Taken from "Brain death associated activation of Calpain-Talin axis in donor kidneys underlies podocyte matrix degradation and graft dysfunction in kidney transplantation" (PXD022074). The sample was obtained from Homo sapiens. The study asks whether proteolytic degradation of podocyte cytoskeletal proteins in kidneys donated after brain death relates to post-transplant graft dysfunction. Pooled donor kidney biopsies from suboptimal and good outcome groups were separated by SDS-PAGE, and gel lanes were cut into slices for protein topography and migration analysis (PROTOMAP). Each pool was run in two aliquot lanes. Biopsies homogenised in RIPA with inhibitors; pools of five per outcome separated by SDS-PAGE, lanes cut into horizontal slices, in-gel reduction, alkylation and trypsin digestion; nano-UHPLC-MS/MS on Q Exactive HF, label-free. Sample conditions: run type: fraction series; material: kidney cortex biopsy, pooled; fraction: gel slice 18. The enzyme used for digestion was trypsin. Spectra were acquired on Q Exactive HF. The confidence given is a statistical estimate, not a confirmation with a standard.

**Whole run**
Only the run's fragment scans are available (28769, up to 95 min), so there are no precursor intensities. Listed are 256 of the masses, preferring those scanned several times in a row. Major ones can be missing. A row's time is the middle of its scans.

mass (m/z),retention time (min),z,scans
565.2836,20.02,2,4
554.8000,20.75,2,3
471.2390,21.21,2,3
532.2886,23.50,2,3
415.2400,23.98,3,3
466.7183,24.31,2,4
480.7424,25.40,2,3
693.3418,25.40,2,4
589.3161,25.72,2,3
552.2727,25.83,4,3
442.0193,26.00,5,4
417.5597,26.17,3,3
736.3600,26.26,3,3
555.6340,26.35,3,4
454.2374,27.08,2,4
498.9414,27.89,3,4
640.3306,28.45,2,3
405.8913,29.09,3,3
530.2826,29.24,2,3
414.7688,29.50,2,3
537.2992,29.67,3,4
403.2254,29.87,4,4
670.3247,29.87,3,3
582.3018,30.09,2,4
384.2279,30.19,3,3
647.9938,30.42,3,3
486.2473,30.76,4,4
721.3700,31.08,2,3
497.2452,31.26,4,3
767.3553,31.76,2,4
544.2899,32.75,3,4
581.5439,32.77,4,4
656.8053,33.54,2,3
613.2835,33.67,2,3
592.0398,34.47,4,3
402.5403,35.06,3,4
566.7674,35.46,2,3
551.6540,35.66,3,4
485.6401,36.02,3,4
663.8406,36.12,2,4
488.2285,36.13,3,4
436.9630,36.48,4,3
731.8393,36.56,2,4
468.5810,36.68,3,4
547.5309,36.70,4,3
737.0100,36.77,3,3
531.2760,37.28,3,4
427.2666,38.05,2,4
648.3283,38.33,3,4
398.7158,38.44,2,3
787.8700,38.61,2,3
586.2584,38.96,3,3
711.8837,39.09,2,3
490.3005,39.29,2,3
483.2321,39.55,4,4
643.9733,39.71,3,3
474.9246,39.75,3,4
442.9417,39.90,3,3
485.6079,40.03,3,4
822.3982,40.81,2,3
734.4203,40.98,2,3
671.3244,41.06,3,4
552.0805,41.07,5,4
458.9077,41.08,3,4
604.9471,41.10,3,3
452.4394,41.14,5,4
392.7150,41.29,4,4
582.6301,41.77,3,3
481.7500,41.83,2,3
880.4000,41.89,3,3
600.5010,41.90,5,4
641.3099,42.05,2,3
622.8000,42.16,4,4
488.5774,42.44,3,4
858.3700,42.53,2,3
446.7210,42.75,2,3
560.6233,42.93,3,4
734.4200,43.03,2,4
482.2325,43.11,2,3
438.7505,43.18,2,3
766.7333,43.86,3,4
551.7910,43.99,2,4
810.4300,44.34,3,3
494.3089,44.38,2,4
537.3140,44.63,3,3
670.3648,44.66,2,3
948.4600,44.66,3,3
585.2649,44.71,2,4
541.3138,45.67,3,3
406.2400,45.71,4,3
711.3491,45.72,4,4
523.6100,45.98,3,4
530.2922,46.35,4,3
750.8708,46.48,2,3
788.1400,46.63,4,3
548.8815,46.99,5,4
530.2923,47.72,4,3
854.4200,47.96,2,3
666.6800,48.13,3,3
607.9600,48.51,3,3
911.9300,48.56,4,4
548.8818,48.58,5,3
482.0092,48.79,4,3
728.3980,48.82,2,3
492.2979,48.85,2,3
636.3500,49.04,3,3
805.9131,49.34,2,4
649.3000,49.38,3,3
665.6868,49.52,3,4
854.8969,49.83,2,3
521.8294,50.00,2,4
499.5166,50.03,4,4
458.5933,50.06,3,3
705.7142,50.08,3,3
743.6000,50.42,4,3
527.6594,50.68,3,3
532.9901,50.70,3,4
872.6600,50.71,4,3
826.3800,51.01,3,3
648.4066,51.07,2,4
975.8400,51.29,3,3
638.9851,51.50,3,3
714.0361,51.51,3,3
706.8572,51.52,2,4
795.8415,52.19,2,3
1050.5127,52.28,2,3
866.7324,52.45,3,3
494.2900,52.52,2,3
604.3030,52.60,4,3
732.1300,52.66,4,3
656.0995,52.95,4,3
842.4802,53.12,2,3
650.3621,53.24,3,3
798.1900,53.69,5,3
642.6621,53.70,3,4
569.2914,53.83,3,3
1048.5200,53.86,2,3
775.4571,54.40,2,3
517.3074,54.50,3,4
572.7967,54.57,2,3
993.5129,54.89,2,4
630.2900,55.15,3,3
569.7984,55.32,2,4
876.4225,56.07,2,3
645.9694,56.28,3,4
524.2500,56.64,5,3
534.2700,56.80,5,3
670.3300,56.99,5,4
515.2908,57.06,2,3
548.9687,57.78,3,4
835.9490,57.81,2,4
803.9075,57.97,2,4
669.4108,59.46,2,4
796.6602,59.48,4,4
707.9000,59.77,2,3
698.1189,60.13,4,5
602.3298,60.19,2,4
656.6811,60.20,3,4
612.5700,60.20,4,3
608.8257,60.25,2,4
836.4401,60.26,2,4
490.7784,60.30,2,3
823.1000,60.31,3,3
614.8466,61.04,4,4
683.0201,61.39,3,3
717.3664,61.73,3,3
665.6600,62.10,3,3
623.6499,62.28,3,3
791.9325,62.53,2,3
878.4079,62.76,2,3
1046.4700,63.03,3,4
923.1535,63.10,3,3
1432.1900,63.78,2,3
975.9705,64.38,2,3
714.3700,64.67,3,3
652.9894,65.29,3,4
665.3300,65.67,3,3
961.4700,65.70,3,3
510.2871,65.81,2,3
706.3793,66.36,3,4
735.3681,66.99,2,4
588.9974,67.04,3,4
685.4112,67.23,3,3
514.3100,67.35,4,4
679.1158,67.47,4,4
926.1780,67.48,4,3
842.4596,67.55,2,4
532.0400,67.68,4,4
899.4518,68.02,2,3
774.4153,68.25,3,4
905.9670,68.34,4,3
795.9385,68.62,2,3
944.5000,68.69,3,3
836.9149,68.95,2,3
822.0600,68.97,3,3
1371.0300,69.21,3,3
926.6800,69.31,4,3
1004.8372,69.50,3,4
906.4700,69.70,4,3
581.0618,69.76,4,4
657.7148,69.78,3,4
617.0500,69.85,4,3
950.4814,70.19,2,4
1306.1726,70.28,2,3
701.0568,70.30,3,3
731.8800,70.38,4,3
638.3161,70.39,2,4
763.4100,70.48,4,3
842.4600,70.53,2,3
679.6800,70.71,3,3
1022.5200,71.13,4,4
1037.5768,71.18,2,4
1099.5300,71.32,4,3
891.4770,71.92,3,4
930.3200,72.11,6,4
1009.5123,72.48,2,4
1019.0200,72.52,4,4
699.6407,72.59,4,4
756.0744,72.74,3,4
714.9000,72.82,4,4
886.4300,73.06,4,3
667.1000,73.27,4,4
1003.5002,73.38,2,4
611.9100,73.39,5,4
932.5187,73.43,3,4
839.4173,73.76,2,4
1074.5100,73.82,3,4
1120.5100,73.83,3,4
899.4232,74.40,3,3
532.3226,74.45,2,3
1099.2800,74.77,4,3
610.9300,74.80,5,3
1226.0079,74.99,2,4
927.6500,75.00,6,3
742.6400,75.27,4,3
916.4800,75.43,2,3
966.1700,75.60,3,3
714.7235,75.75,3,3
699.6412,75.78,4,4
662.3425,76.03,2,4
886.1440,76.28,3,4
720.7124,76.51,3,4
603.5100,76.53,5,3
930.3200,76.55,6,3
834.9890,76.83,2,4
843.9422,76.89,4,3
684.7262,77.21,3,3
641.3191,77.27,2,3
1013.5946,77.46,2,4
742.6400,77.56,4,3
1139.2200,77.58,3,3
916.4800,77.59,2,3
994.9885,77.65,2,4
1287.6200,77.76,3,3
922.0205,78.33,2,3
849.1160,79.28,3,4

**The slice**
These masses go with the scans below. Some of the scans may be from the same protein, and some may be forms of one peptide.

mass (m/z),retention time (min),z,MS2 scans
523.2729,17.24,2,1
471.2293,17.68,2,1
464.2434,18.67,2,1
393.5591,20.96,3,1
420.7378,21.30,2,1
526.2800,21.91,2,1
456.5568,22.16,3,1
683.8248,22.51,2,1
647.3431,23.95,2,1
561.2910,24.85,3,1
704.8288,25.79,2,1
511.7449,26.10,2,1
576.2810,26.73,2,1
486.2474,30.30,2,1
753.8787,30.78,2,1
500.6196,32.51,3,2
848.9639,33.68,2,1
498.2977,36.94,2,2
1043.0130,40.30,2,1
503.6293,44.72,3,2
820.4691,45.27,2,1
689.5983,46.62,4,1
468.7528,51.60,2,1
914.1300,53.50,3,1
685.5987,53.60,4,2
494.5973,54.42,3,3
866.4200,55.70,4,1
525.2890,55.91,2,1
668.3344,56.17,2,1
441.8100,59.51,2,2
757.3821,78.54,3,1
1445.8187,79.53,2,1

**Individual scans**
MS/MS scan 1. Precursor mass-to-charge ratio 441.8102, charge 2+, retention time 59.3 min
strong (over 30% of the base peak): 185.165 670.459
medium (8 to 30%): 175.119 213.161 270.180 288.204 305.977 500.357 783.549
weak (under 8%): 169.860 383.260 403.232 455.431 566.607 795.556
Suggested sequence: VLGLVLLR, 99%
Protein: Small nuclear ribonucleoprotein-associated proteins B and B' (SNRPB, P14678) (or a close relative)
Interpreted peaks: 175.119 y(1), 185.165 a(2), 213.161 b(2), 270.180 b(3), 288.204 y(2), 383.260 b(4), 500.357 y(4), 670.459 y(6), 783.549 y(7)

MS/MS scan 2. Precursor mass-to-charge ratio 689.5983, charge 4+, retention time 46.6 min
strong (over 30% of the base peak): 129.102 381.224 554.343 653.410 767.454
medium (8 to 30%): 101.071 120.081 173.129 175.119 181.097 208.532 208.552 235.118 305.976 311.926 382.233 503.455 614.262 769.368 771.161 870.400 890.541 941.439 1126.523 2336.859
Suggested sequence: IRVNAVNPTVVM[+15.9949]TSMGQATWSDPHK, 60% / IRVNAVNPTVVMTSM[+15.9949]GQATWSDPHK, 30%
Too few site-determining ions to place the modification firmly.
Protein: L-xylulose reductase (DCXR, Q7Z4W1)
Interpreted peaks (top candidate): 101.071 imm(Q), 129.102 y(1)-H2O, 235.118 PH internal, 381.224 y(3), 554.343 b(5), 653.410 b(6), 767.454 b(7), 769.368 y(6), 870.400 y(7), 941.439 y(8), 1126.523 y(10)

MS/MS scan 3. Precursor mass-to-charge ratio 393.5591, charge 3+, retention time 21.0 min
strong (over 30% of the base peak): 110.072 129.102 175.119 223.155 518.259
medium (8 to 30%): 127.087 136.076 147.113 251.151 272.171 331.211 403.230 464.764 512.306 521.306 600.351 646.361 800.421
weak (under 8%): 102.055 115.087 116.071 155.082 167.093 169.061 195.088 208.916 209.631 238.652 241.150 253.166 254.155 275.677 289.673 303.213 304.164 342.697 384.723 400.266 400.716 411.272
Suggested sequence: HIKGPKDVER, 99%
Protein: Translational activator of cytochrome c oxidase 1 (TACO1, Q9BSH4)
Interpreted peaks: 102.055 imm(E), 110.072 imm(H), 127.087 GP-CO internal, 155.082 GP internal, 175.119 y(1), 209.631 b(4)-H2O^2, 223.155 a(2), 251.151 b(2), 304.164 y(2), 331.211 b(6)^2, 400.716 y(7)^2, 403.230 y(3), 411.272 KGPK internal, 464.764 y(8)^2, 512.306 y(9)-H2O^2, 518.259 y(4), 521.306 y(9)^2, 800.421 y(7)

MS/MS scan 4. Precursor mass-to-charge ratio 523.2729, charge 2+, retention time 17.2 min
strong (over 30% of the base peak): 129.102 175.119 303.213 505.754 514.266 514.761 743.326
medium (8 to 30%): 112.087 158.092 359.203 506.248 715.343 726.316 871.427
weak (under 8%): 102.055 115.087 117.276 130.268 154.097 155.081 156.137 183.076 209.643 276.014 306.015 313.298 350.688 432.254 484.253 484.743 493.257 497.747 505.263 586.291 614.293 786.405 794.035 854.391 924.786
Suggested sequence: QAEREEKR, 90%
Protein: Small nuclear ribonucleoprotein-associated proteins B and B' (SNRPB, P14678)
Interpreted peaks: 102.055 imm(E), 112.087 imm(R-NH3), 158.092 y(1)-NH3, 175.119 y(1), 183.076 b(2)-NH3, 303.213 y(2), 350.688 y(5)-NH3^2, 359.203 y(5)^2, 432.254 y(3), 514.266 precursor-H2O^2, 514.761 precursor-NH3^2, 586.291 a(5), 614.293 b(5), 726.316 b(6)-NH3, 743.326 b(6), 854.391 b(7)-NH3, 871.427 b(7)

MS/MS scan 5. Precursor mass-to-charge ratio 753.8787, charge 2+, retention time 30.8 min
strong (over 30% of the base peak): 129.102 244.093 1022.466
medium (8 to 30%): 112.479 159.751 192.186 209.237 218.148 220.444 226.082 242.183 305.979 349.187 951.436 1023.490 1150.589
Suggested sequence: ENIKASTEVGEMAK, 90%
Protein: Adenylate kinase 4, mitochondrial (AK4, P27144)
Interpreted peaks: 129.102 y(1)-H2O, 218.148 y(2), 226.082 b(2)-H2O, 242.183 IK internal, 244.093 b(2), 349.187 y(3), 951.436 y(9), 1022.466 y(10), 1150.589 y(11)

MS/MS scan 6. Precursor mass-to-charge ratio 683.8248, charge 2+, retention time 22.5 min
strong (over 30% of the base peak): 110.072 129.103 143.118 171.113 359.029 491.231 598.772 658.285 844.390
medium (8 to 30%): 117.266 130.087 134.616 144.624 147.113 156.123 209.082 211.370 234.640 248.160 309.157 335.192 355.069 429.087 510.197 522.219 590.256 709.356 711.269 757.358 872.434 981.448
Suggested sequence: AVTNHSVYC[+57.0215]STK, 99%
Protein: L-xylulose reductase (DCXR, Q7Z4W1)
Interpreted peaks: 110.072 imm(H), 129.103 y(1)-H2O, 130.087 y(1)-NH3, 143.118 a(2), 147.113 y(1), 171.113 b(2), 248.160 y(2), 335.192 y(3), 491.231 y(8)^2, 590.256 y(10)-NH3^2, 598.772 y(10)^2, 658.285 y(5), 709.356 b(7), 757.358 y(6), 844.390 y(7), 872.434 b(8), 981.448 y(8)

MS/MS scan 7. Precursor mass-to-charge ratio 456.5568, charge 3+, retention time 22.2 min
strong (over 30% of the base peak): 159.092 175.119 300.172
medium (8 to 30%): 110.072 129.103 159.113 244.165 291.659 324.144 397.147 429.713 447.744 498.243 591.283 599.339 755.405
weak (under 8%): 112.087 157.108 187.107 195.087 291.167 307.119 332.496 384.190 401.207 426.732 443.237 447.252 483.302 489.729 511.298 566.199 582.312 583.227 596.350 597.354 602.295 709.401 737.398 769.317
Suggested sequence: SVWHGSDPNGRR, 99%
Protein: Collagen alpha-1(XVIII) chain (COL18A1, P39060)
Interpreted peaks: 110.072 imm(H), 112.087 imm(R-NH3), 157.108 y(1)-H2O, 159.092 imm(W), 159.113 a(2), 175.119 y(1), 187.107 b(2), 195.087 HG internal, 291.659 y(5)-NH3^2, 300.172 y(5)^2, 324.144 WH internal, 332.496 y(9)^3, 397.147 HGSD internal, 429.713 y(8)^2, 489.729 y(9)-NH3^2, 498.243 y(9)^2, 582.312 y(5)-NH3, 591.283 y(10)^2, 599.339 y(5)

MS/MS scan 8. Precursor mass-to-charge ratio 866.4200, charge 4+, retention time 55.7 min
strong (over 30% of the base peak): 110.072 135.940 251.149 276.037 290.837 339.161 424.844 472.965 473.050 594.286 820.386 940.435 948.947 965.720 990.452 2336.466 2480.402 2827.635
Suggested sequence: HIDIDPNNAHILDGNAADLQAEC[+57.0215]DAFENKIK with an M+1 precursor, 55% / other, 45%
Protein: Glucosamine-6-phosphate deaminase 2 (GNPDA2, Q8TDQ7), if the peptide is right
Interpreted peaks: 110.072 imm(H), 251.149 b(2), 594.286 b(5), 820.386 b(15)^2, 940.435 b(18)-NH3^2, 948.947 b(18)^2, 990.452 b(9)

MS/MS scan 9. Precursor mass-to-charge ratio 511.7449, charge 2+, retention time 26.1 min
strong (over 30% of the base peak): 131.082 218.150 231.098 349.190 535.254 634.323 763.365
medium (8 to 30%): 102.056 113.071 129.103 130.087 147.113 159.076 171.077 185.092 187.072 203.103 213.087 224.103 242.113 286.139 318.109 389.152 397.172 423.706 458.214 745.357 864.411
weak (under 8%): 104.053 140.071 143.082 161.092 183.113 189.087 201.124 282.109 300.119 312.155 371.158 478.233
Suggested sequence: ASTEVGEMAK, 99%
Protein: Adenylate kinase 4, mitochondrial (AK4, P27144)
Interpreted peaks: 102.056 imm(E), 104.053 imm(M), 129.103 y(1)-H2O, 130.087 y(1)-NH3, 131.082 a(2), 147.113 y(1), 159.076 b(2), 161.092 ST-CO internal, 171.077 ST-H2O internal, 187.072 GE internal, 189.087 ST internal, 201.124 y(2)-NH3, 203.103 TE-CO internal, 213.087 TE-H2O internal, 218.150 y(2), 231.098 TE internal, 242.113 b(3)-H2O, 286.139 EVG internal, 349.190 y(3), 371.158 b(4)-H2O, 389.152 GEMA internal, 423.706 y(8)-H2O^2, 478.233 y(4), 535.254 y(5), 634.323 y(6), 745.357 y(7)-H2O, 763.365 y(7), 864.411 y(8)

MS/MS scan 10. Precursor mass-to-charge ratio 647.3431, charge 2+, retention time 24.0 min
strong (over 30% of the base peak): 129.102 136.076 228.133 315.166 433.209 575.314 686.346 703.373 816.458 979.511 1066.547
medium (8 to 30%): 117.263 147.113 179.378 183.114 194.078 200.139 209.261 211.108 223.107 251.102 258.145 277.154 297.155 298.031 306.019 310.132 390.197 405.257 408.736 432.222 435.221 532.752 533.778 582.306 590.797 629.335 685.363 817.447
Suggested sequence: LNSYIQGKNEK, 99%
Protein: Heme-binding protein 2 (HEBP2, Q9Y5Z4)
Interpreted peaks: 129.102 y(1)-H2O, 136.076 imm(Y), 147.113 y(1), 200.139 a(2), 211.108 b(2)-NH3, 223.107 SY-CO internal, 228.133 b(2), 251.102 SY internal, 258.145 y(2)-H2O, 277.154 YI internal, 297.155 b(3)-H2O, 315.166 b(3), 390.197 y(3), 408.736 y(7)^2, 533.778 y(9)^2, 575.314 y(5), 590.797 y(10)^2, 685.363 y(6)-H2O, 686.346 y(6)-NH3, 703.373 y(6), 816.458 y(7), 979.511 y(8), 1066.547 y(9)

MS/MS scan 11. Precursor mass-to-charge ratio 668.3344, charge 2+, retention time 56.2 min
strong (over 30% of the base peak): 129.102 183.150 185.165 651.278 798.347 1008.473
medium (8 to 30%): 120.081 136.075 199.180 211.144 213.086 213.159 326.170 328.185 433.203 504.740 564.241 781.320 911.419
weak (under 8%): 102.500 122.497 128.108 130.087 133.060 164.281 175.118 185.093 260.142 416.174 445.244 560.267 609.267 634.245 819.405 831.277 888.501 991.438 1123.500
Suggested sequence: LVDPLFSMKDGN, 99%
Protein: Glucosamine-6-phosphate deaminase 2 (GNPDA2, Q8TDQ7)
Interpreted peaks: 120.081 imm(F), 133.060 y(1), 183.150 PL-CO internal, 185.093 DP-CO internal, 185.165 a(2), 211.144 PL internal, 213.086 DP internal, 213.159 b(2), 260.142 MK internal, 326.170 DPL internal, 328.185 b(3), 416.174 y(4)-NH3, 433.203 y(4), 445.244 PLFS internal, 504.740 y(9)^2, 564.241 y(5), 634.245 y(6)-NH3, 651.278 y(6), 781.320 y(7)-NH3, 798.347 y(7), 911.419 y(8), 991.438 y(9)-NH3, 1008.473 y(9), 1123.500 y(10)

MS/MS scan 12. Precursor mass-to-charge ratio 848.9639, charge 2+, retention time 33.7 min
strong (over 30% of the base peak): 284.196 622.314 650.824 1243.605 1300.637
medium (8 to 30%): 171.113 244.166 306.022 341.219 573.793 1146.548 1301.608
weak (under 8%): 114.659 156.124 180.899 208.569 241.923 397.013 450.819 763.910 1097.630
Suggested sequence: AVILGPPGSGKGTVC[+57.0215]QR, 90%
Protein: Adenylate kinase 4, mitochondrial (AK4, P27144)
Interpreted peaks: 171.113 b(2), 284.196 b(3), 573.793 y(11)^2, 622.314 y(12)^2, 650.824 y(13)^2, 763.910 y(15)^2, 1146.548 y(11), 1243.605 y(12), 1300.637 y(13)

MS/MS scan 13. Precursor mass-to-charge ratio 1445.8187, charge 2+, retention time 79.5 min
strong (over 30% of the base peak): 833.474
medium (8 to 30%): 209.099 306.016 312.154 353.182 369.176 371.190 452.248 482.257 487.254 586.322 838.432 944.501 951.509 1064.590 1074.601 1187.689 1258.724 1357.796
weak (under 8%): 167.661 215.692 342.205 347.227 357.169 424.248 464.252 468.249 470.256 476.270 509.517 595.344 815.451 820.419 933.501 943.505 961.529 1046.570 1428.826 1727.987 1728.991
Suggested sequence: [+42.0106]-ALGSVGPVDLLVNNAAVALLQPFLEVTK, 85% / other, 15%
Protein: L-xylulose reductase (DCXR, Q7Z4W1)
Interpreted peaks: 312.154 PVD internal, 347.227 y(3), 353.182 b(4)-H2O, 369.176 GPVD internal, 371.190 b(4), 452.248 b(5)-H2O, 470.256 b(5), 476.270 y(4), 487.254 PFLE internal, 586.322 PFLEV internal, 815.451 y(7)-H2O, 820.419 b(9)-H2O, 833.474 y(7), 838.432 b(9), 933.501 b(10)-H2O, 943.505 y(8)-H2O, 944.501 y(8)-NH3, 951.509 b(10), 961.529 y(8), 1046.570 b(11)-H2O, 1064.590 b(11), 1074.601 y(9), 1187.689 y(10), 1258.724 y(11), 1357.796 y(12), 1428.826 y(13), 1727.987 y(16), 1728.991 y(16) iso1

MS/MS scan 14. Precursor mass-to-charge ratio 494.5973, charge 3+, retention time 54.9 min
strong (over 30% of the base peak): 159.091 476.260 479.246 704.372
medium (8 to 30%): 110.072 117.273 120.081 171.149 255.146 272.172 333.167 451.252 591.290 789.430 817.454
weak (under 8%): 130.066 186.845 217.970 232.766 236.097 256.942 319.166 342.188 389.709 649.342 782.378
Suggested sequence: RGQHWLLDGFPR, 99%
Protein: Adenylate kinase 4, mitochondrial (AK4, P27144)
Interpreted peaks: 110.072 imm(H), 120.081 imm(F), 159.091 imm(W), 255.146 y(2)-NH3, 272.172 y(2), 333.167 b(5)^2, 342.188 b(3), 389.709 b(6)^2, 451.252 a(4), 476.260 y(4), 479.246 b(4), 591.290 y(5), 704.372 y(6), 817.454 y(7)

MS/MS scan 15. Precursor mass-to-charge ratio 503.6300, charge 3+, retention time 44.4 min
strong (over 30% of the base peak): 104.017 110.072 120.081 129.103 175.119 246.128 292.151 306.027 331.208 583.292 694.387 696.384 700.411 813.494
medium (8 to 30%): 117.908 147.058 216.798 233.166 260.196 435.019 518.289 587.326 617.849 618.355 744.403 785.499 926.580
Suggested sequence: GLRPYLLIHDGVR, 99%
Protein: Phospholysine phosphohistidine inorganic pyrophosphate phosphatase (LHPP, Q9H008)
Interpreted peaks: 110.072 imm(H), 175.119 y(1), 292.151 y(5)^2, 331.208 y(3), 583.292 y(5), 587.326 b(5), 618.355 b(11)^2, 696.384 y(6), 700.411 b(6), 785.499 a(7), 813.494 b(7), 926.580 b(8)

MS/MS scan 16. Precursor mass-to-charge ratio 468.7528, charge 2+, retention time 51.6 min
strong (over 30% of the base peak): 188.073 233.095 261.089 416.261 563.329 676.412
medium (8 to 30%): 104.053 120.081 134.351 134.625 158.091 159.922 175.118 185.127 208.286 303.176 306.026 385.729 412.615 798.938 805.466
Suggested sequence: MELFLAGR, 99%
Protein: L-xylulose reductase (DCXR, Q7Z4W1)
Interpreted peaks: 104.053 imm(M), 120.081 imm(F), 158.091 y(1)-NH3, 175.118 y(1), 185.127 LA internal, 233.095 a(2), 261.089 b(2), 303.176 y(3), 416.261 y(4), 563.329 y(5), 676.412 y(6)

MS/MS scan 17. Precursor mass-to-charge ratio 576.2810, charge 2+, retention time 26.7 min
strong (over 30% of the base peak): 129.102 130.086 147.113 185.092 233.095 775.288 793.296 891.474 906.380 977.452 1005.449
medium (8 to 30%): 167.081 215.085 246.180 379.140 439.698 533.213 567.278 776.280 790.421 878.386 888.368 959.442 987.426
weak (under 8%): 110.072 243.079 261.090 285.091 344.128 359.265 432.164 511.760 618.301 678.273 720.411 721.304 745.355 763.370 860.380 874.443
Suggested sequence: EMTC[+57.0215]RDIVK, 99%
Protein: Proteasome subunit alpha type-3 (PSMA3, P25788)
Interpreted peaks: 129.102 y(1)-H2O, 130.086 y(1)-NH3, 147.113 y(1), 233.095 a(2), 243.079 b(2)-H2O, 246.180 y(2), 261.090 b(2), 344.128 b(3)-H2O, 359.265 y(3), 432.164 C[+57.0215]RD internal, 511.760 y(8)^2, 533.213 TC[+57.0215]RD internal, 567.278 precursor-H2O^2, 678.273 b(5), 775.288 b(6)-H2O, 790.421 y(6), 793.296 b(6), 874.443 y(7)-NH3, 878.386 a(7), 888.368 b(7)-H2O, 891.474 y(7), 906.380 b(7), 977.452 a(8), 1005.449 b(8)

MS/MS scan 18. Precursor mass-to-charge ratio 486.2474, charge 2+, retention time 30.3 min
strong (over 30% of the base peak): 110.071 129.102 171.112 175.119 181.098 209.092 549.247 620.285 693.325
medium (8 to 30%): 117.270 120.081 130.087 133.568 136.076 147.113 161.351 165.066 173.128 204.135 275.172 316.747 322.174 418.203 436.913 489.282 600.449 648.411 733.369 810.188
Suggested sequence: unassigned

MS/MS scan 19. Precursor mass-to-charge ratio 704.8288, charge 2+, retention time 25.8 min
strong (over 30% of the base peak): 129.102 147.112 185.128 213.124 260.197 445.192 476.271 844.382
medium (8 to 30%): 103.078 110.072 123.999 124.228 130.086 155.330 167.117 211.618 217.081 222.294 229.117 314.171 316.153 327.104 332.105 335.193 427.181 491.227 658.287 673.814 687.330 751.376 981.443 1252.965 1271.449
Compared with scan 6, this peptide measures about 42.01 Da heavier. Recurring here: scan 6's y(1), y(3), y(5), y(7), y(8) and y(8)^2. Moved by the same mass: scan 6's b(2) to 213.124, b(7) to 751.376.
Suggested sequence: [+42.0106]-AVTNHSVYC[+57.0215]STK, 85% / other, 15%
Protein: L-xylulose reductase (DCXR, Q7Z4W1)
Interpreted peaks: 110.072 imm(H), 129.102 y(1)-H2O, 130.086 y(1)-NH3, 147.112 y(1), 185.128 a(2), 213.124 b(2), 314.171 b(3), 335.193 y(3), 491.227 y(8)^2, 658.287 y(5), 751.376 b(7), 844.382 y(7), 981.443 y(8)

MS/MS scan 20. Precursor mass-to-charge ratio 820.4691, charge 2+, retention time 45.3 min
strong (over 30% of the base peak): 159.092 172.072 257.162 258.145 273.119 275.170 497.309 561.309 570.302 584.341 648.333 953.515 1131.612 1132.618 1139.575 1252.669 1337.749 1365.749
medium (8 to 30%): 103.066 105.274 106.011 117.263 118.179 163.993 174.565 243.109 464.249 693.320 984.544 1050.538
Suggested sequence: LLNRNNEVWLIQK, 90%
Protein: Heme-binding protein 2 (HEBP2, Q9Y5Z4)
Interpreted peaks: 159.092 imm(W), 257.162 y(2)-H2O, 258.145 y(2)-NH3, 275.170 y(2), 497.309 b(4), 570.302 b(9)^2, 953.515 b(8), 1139.575 b(9), 1252.669 b(10), 1365.749 b(11)

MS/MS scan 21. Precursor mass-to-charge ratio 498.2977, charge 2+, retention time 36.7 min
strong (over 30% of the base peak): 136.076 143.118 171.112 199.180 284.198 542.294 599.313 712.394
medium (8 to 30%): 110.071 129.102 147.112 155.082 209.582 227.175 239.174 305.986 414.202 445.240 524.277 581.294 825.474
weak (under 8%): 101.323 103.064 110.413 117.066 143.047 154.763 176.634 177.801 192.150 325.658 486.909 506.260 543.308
Compared with scan 12, this peptide measures about 701.33 Da lighter. The peaks in common include that scan's b(2) and b(3). Moved by the same mass: scan 12's y(13) to 599.313 (y(7) here).
Suggested sequence: AVILGPPGSGK, 99%
Protein: Adenylate kinase 4, mitochondrial (AK4, P27144)
Interpreted peaks: 129.102 y(1)-H2O, 143.118 a(2), 147.112 y(1), 155.082 GP internal, 171.112 b(2), 199.180 IL-CO internal, 227.175 IL internal, 284.198 b(3), 445.240 y(5), 524.277 y(6)-H2O, 542.294 y(6), 581.294 y(7)-H2O, 599.313 y(7), 712.394 y(8), 825.474 y(9)

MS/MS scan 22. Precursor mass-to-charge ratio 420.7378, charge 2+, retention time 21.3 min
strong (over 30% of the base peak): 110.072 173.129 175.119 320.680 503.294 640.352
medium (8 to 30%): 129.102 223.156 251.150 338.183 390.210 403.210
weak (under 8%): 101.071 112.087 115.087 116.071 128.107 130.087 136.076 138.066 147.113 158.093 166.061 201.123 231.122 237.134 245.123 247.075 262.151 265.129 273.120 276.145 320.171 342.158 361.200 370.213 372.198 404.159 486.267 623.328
Suggested sequence: TVHLQSR, 99%
Protein: Vesicle transport protein USE1 (USE1, Q9NZ43)
Interpreted peaks: 101.071 imm(Q), 110.072 imm(H), 112.087 imm(R-NH3), 158.093 y(1)-NH3, 173.129 a(2), 175.119 y(1), 201.123 b(2), 223.156 HL-CO internal, 237.134 VH internal, 245.123 y(2)-NH3, 251.150 HL internal, 262.151 y(2), 320.171 b(3)-H2O, 320.680 y(5)^2, 338.183 b(3), 370.213 y(6)^2, 372.198 y(3)-H2O, 390.210 y(3), 486.267 y(4)-NH3, 503.294 y(4), 623.328 y(5)-NH3, 640.352 y(5)

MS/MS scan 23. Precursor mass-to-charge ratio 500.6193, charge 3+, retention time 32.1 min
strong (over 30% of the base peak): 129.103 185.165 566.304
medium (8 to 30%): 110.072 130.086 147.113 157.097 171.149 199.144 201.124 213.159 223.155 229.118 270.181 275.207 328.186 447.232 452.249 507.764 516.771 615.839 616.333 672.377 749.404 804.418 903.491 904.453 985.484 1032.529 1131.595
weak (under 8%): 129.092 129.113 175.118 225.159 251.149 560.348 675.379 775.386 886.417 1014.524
Suggested sequence: GVIVVEVEDREKK, 99%
Protein: Translational activator of cytochrome c oxidase 1 (TACO1, Q9BSH4)
Interpreted peaks: 129.103 a(2), 129.113 imm(R), 130.086 y(1)-NH3, 147.113 y(1), 157.097 b(2), 171.149 VV-CO internal, 185.165 VI-CO internal, 199.144 VV internal, 201.124 VE-CO internal, 213.159 VI internal, 229.118 VE internal, 270.181 b(3), 275.207 y(2), 328.186 VVE internal, 452.249 y(7)^2, 507.764 y(8)-H2O^2, 516.771 y(8)^2, 560.348 y(4), 566.304 y(9)^2, 615.839 y(10)^2, 672.377 y(11)^2, 675.379 y(5), 804.418 y(6), 903.491 y(7), 1014.524 y(8)-H2O, 1032.529 y(8), 1131.595 y(9)

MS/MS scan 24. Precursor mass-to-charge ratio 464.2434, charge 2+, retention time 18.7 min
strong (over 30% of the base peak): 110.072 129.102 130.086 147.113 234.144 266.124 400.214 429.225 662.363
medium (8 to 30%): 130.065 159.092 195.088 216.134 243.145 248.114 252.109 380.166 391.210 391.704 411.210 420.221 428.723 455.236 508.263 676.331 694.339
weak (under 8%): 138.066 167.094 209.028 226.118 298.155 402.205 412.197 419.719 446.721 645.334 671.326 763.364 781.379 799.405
Suggested sequence: AGHNKWSK, 99%
Protein: Translational activator of cytochrome c oxidase 1 (TACO1, Q9BSH4)
Interpreted peaks: 110.072 imm(H), 129.102 y(1)-H2O, 130.086 y(1)-NH3, 147.113 y(1), 159.092 imm(W), 167.094 GH-CO internal, 195.088 GH internal, 216.134 y(2)-H2O, 234.144 y(2), 243.145 NK internal, 248.114 b(3)-H2O, 252.109 HN internal, 266.124 b(3), 380.166 b(4), 391.210 y(6)-H2O^2, 391.704 y(6)-NH3^2, 400.214 y(6)^2, 419.719 y(7)-H2O^2, 420.221 y(3), 428.723 y(7)^2, 429.225 NKW internal, 455.236 precursor-H2O^2, 508.263 b(5), 645.334 y(5)-NH3, 662.363 y(5), 676.331 b(6)-H2O, 694.339 b(6), 763.364 b(7)-H2O, 781.379 b(7)

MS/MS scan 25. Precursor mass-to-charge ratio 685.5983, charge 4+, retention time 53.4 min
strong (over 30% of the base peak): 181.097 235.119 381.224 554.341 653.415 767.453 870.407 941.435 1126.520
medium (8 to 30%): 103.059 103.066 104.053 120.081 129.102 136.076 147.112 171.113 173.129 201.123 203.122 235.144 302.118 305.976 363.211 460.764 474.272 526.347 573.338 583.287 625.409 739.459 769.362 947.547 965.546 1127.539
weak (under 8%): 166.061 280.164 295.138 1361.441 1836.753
Suggested sequence: IRVNAVNPTVVMTSMGQATWSDPHK, 90%
Protein: L-xylulose reductase (DCXR, Q7Z4W1)
Interpreted peaks: 104.053 imm(M), 129.102 y(1)-H2O, 147.112 y(1), 171.113 AV internal, 173.129 TV-CO internal, 201.123 TV internal, 235.119 PH internal, 363.211 y(3)-H2O, 381.224 y(3), 474.272 b(9)-H2O^2, 526.347 a(5), 554.341 b(5), 573.338 b(11)-H2O^2, 583.287 y(5), 625.409 a(6), 653.415 b(6), 739.459 a(7), 767.453 b(7), 769.362 y(6), 870.407 y(7), 941.435 y(8), 947.547 b(9)-H2O, 965.546 b(9), 1126.520 y(10)

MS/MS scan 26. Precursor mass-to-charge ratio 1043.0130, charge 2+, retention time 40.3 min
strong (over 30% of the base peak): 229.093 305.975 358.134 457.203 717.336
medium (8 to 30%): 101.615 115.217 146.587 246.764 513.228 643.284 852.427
Suggested sequence: NNEVWLIQKNEPTKENE, 90%
Protein: Heme-binding protein 2 (HEBP2, Q9Y5Z4)
Interpreted peaks: 229.093 b(2), 358.134 b(3), 457.203 b(4), 643.284 b(5), 717.336 y(6), 852.427 b(7)-NH3

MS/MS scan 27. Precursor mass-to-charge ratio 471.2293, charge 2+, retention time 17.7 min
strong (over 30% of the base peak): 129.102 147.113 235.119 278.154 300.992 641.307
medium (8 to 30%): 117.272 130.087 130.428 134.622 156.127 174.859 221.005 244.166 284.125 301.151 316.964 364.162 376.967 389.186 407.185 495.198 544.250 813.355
Suggested sequence: KGDPHEMK, 99%
Protein: NADH dehydrogenase [ubiquinone] 1 alpha subcomplex subunit 10, mitochondrial (NDUFA10, O95299)
Interpreted peaks: 129.102 y(1)-H2O, 130.087 y(1)-NH3, 147.113 y(1), 235.119 PH internal, 278.154 y(2), 284.125 b(3)-NH3, 301.151 b(3), 364.162 PHE internal, 389.186 y(3)-H2O, 407.185 y(7)^2, 495.198 PHEM internal, 544.250 y(4), 641.307 y(5), 813.355 y(7)

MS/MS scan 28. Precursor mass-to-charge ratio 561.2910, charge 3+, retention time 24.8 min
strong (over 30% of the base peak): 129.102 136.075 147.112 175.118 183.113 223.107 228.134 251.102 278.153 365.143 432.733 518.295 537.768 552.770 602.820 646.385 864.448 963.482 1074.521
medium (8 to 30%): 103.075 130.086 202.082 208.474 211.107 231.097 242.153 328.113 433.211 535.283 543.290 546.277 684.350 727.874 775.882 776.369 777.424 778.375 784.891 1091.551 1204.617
Relative to scan 10, the neutral mass is about 388.18 Da heavier. Shared peaks include scan 10's b(2) and y(1). Shifted by that mass, divided by the ion's charge: that scan's y(3) to 778.375 (y(6) here), y(5) to 963.482 (y(8) here), y(6) to 1091.551 (y(9) here), y(7) to 1204.617 (y(10) here), y(7)^2 to 602.820 (y(10)^2 here).
Suggested sequence: LNSYIQGKNEKEMK, 99%
Protein: Heme-binding protein 2 (HEBP2, Q9Y5Z4)
Interpreted peaks: 129.102 y(1)-H2O, 130.086 y(1)-NH3, 136.075 imm(Y), 147.112 y(1), 202.082 NS internal, 211.107 b(2)-NH3, 223.107 SY-CO internal, 228.134 b(2), 251.102 SY internal, 278.153 y(2), 365.143 NSY internal, 535.283 y(4), 537.768 y(9)-NH3^2, 546.277 y(9)^2, 602.820 y(10)^2, 684.350 y(11)^2, 727.874 y(12)^2, 775.882 y(13)-H2O^2, 776.369 y(13)-NH3^2, 778.375 y(6), 784.891 y(13)^2, 963.482 y(8), 1074.521 y(9)-NH3, 1091.551 y(9), 1204.617 y(10)

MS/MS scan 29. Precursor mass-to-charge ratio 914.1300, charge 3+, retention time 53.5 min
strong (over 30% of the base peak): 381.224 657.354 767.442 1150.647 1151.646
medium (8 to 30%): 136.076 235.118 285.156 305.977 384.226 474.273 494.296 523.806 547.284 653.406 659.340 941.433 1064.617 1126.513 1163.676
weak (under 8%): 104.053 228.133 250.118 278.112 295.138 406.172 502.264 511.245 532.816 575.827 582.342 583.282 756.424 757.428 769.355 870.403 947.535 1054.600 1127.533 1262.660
Suggested sequence: IRVNAVNPTVVMTSMGQATWSDPHK with an M+1 precursor, 90%
Protein: L-xylulose reductase (DCXR, Q7Z4W1)
Interpreted peaks: 104.053 imm(M), 285.156 VNA internal, 381.224 y(3), 384.226 b(7)^2, 474.273 b(9)-H2O^2, 523.806 b(10)-H2O^2, 532.816 b(10)^2, 582.342 b(11)^2, 583.282 y(5), 653.406 b(6), 767.442 b(7), 769.355 y(6), 870.403 y(7), 941.433 y(8), 947.535 b(9)-H2O, 1064.617 b(10), 1126.513 y(10), 1163.676 b(11)

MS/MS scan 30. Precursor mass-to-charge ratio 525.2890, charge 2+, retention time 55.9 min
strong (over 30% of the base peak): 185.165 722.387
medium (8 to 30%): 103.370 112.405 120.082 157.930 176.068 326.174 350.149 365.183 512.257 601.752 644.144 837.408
Compared with scan 11, the neutral mass is about 286.09 Da lighter. Moved by the same mass: that scan's y(6) to 365.183 (y(3) here), y(7) to 512.257 (y(4) here), y(9) to 722.387 (y(6) here), y(10) to 837.408 (y(7) here).
Suggested sequence: LVDPLFSMK, 99%
Protein: Glucosamine-6-phosphate deaminase 2 (GNPDA2, Q8TDQ7)
Interpreted peaks: 120.082 imm(F), 185.165 a(2), 326.174 DPL internal, 365.183 y(3), 512.257 y(4), 722.387 y(6), 837.408 y(7)

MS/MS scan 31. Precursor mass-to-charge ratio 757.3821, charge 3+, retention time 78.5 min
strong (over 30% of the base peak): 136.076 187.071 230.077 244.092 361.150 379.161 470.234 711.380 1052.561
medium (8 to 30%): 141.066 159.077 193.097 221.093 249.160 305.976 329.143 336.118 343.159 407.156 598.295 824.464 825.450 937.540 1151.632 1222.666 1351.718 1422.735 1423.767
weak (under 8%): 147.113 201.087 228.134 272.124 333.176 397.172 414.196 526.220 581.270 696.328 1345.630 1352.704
Suggested sequence: ADGYVDNLAEAVDLLLQHADK, 99%
Protein: Phospholysine phosphohistidine inorganic pyrophosphate phosphatase (LHPP, Q9H008)
Interpreted peaks: 136.076 imm(Y), 147.113 y(1), 159.077 a(2), 187.071 b(2), 193.097 GY-CO internal, 201.087 AE internal, 221.093 GY internal, 228.134 NL internal, 230.077 DN internal, 244.092 b(3), 272.124 AEA internal, 329.143 VDN internal, 333.176 y(3), 336.118 DGY internal, 343.159 DNL internal, 379.161 a(4), 407.156 b(4), 414.196 DNLA internal, 470.234 y(4), 581.270 y(5)-NH3, 598.295 y(5), 711.380 y(6), 824.464 y(7), 825.450 y(15)^2, 937.540 y(8), 1052.561 y(9), 1151.632 y(10), 1222.666 y(11), 1351.718 y(12), 1422.735 y(13)

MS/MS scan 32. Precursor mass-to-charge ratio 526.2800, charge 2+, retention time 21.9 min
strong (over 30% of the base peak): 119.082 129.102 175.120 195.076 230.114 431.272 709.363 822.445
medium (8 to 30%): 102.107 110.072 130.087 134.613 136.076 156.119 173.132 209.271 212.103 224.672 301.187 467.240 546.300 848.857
Suggested sequence: TQLYDKQR, 99%
Protein: Transmembrane emp24 domain-containing protein 9 (TMED9, Q9BVK6)
Interpreted peaks: 136.076 imm(Y), 175.120 y(1), 212.103 b(2)-H2O, 230.114 b(2), 431.272 y(3), 467.240 y(7)-NH3^2, 546.300 y(4), 709.363 y(5), 822.445 y(6)

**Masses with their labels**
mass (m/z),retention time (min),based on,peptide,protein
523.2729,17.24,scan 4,QAEREEKR,SNRPB
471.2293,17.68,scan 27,KGDPHEMK,NDUFA10
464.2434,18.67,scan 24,AGHNKWSK,TACO1
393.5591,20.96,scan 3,HIKGPKDVER,TACO1
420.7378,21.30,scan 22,TVHLQSR,USE1
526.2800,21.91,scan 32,TQLYDKQR,TMED9
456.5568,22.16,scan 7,SVWHGSDPNGRR,COL18A1
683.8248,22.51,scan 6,AVTNHSVYC[+57.0215]STK,DCXR
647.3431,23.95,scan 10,LNSYIQGKNEK,HEBP2
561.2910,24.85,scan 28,LNSYIQGKNEKEMK,HEBP2
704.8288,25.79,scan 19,[+42.0106]-AVTNHSVYC[+57.0215]STK,DCXR
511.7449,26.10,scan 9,ASTEVGEMAK,AK4
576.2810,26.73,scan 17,EMTC[+57.0215]RDIVK,PSMA3
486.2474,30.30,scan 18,unassigned,-
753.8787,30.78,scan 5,ENIKASTEVGEMAK,AK4
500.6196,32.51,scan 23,GVIVVEVEDREKK,TACO1
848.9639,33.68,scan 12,AVILGPPGSGKGTVC[+57.0215]QR,AK4
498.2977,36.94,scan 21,AVILGPPGSGK,AK4
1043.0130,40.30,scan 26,NNEVWLIQKNEPTKENE,HEBP2
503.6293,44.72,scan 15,GLRPYLLIHDGVR,LHPP
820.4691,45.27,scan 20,LLNRNNEVWLIQK,HEBP2
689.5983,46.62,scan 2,IRVNAVNPTVVM[+15.9949]TSMGQATWSDPHK (site uncertain),DCXR
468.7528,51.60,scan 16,MELFLAGR,DCXR
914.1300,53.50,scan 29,IRVNAVNPTVVMTSMGQATWSDPHK with an M+1 precursor,DCXR
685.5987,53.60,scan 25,IRVNAVNPTVVMTSMGQATWSDPHK,DCXR
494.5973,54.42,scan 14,RGQHWLLDGFPR,AK4
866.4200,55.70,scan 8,HIDIDPNNAHILDGNAADLQAEC[+57.0215]DAFENKIK with an M+1 precursor (uncertain),"GNPDA2, if the peptide is right"
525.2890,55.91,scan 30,LVDPLFSMK,GNPDA2
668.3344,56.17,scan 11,LVDPLFSMKDGN,GNPDA2
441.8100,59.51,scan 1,VLGLVLLR,SNRPB (or a close relative)
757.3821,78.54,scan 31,ADGYVDNLAEAVDLLLQHADK,LHPP
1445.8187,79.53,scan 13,[+42.0106]-ALGSVGPVDLLVNNAAVALLQPFLEVTK,DCXR

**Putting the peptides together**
- Scans 1 and 4: 2 peptides of Small nuclear ribonucleoprotein-associated proteins B and B' (SNRPB, P14678). These scans cover residues 58-73 of its 240 residues. 1 of the peptides could also come from a close relative.
- Scans 2, 6, 13, 16, 19, 25 and 29: 4 peptides of L-xylulose reductase (DCXR, Q7Z4W1). These scans cover residues 1-8, 70-97, 142-153 and 172-196 of its 244 residues.
- Scans 3, 23 and 24: 3 peptides of Translational activator of cytochrome c oxidase 1 (TACO1, Q9BSH4). These scans cover residues 58-65, 68-77 and 187-199 of its 297 residues.
- Scans 5, 9, 12, 14 and 21: 5 peptides of Adenylate kinase 4, mitochondrial (AK4, P27144). These scans cover residues 8-24, 42-55 and 81-92 of its 223 residues.
- Scans 10, 20, 26 and 28: 4 peptides of Heme-binding protein 2 (HEBP2, Q9Y5Z4). These scans cover residues 69-82 and 185-205 of its 205 residues.
- Scans 11 and 30: 2 peptides of Glucosamine-6-phosphate deaminase 2 (GNPDA2, Q8TDQ7). These scans cover residues 265-276 of its 276 residues. Scan 8 may belong here too.
- Scans 15 and 31: 2 peptides of Phospholysine phosphohistidine inorganic pyrophosphate phosphatase (LHPP, Q9H008). These scans cover residues 95-107 and 250-270 of its 270 residues.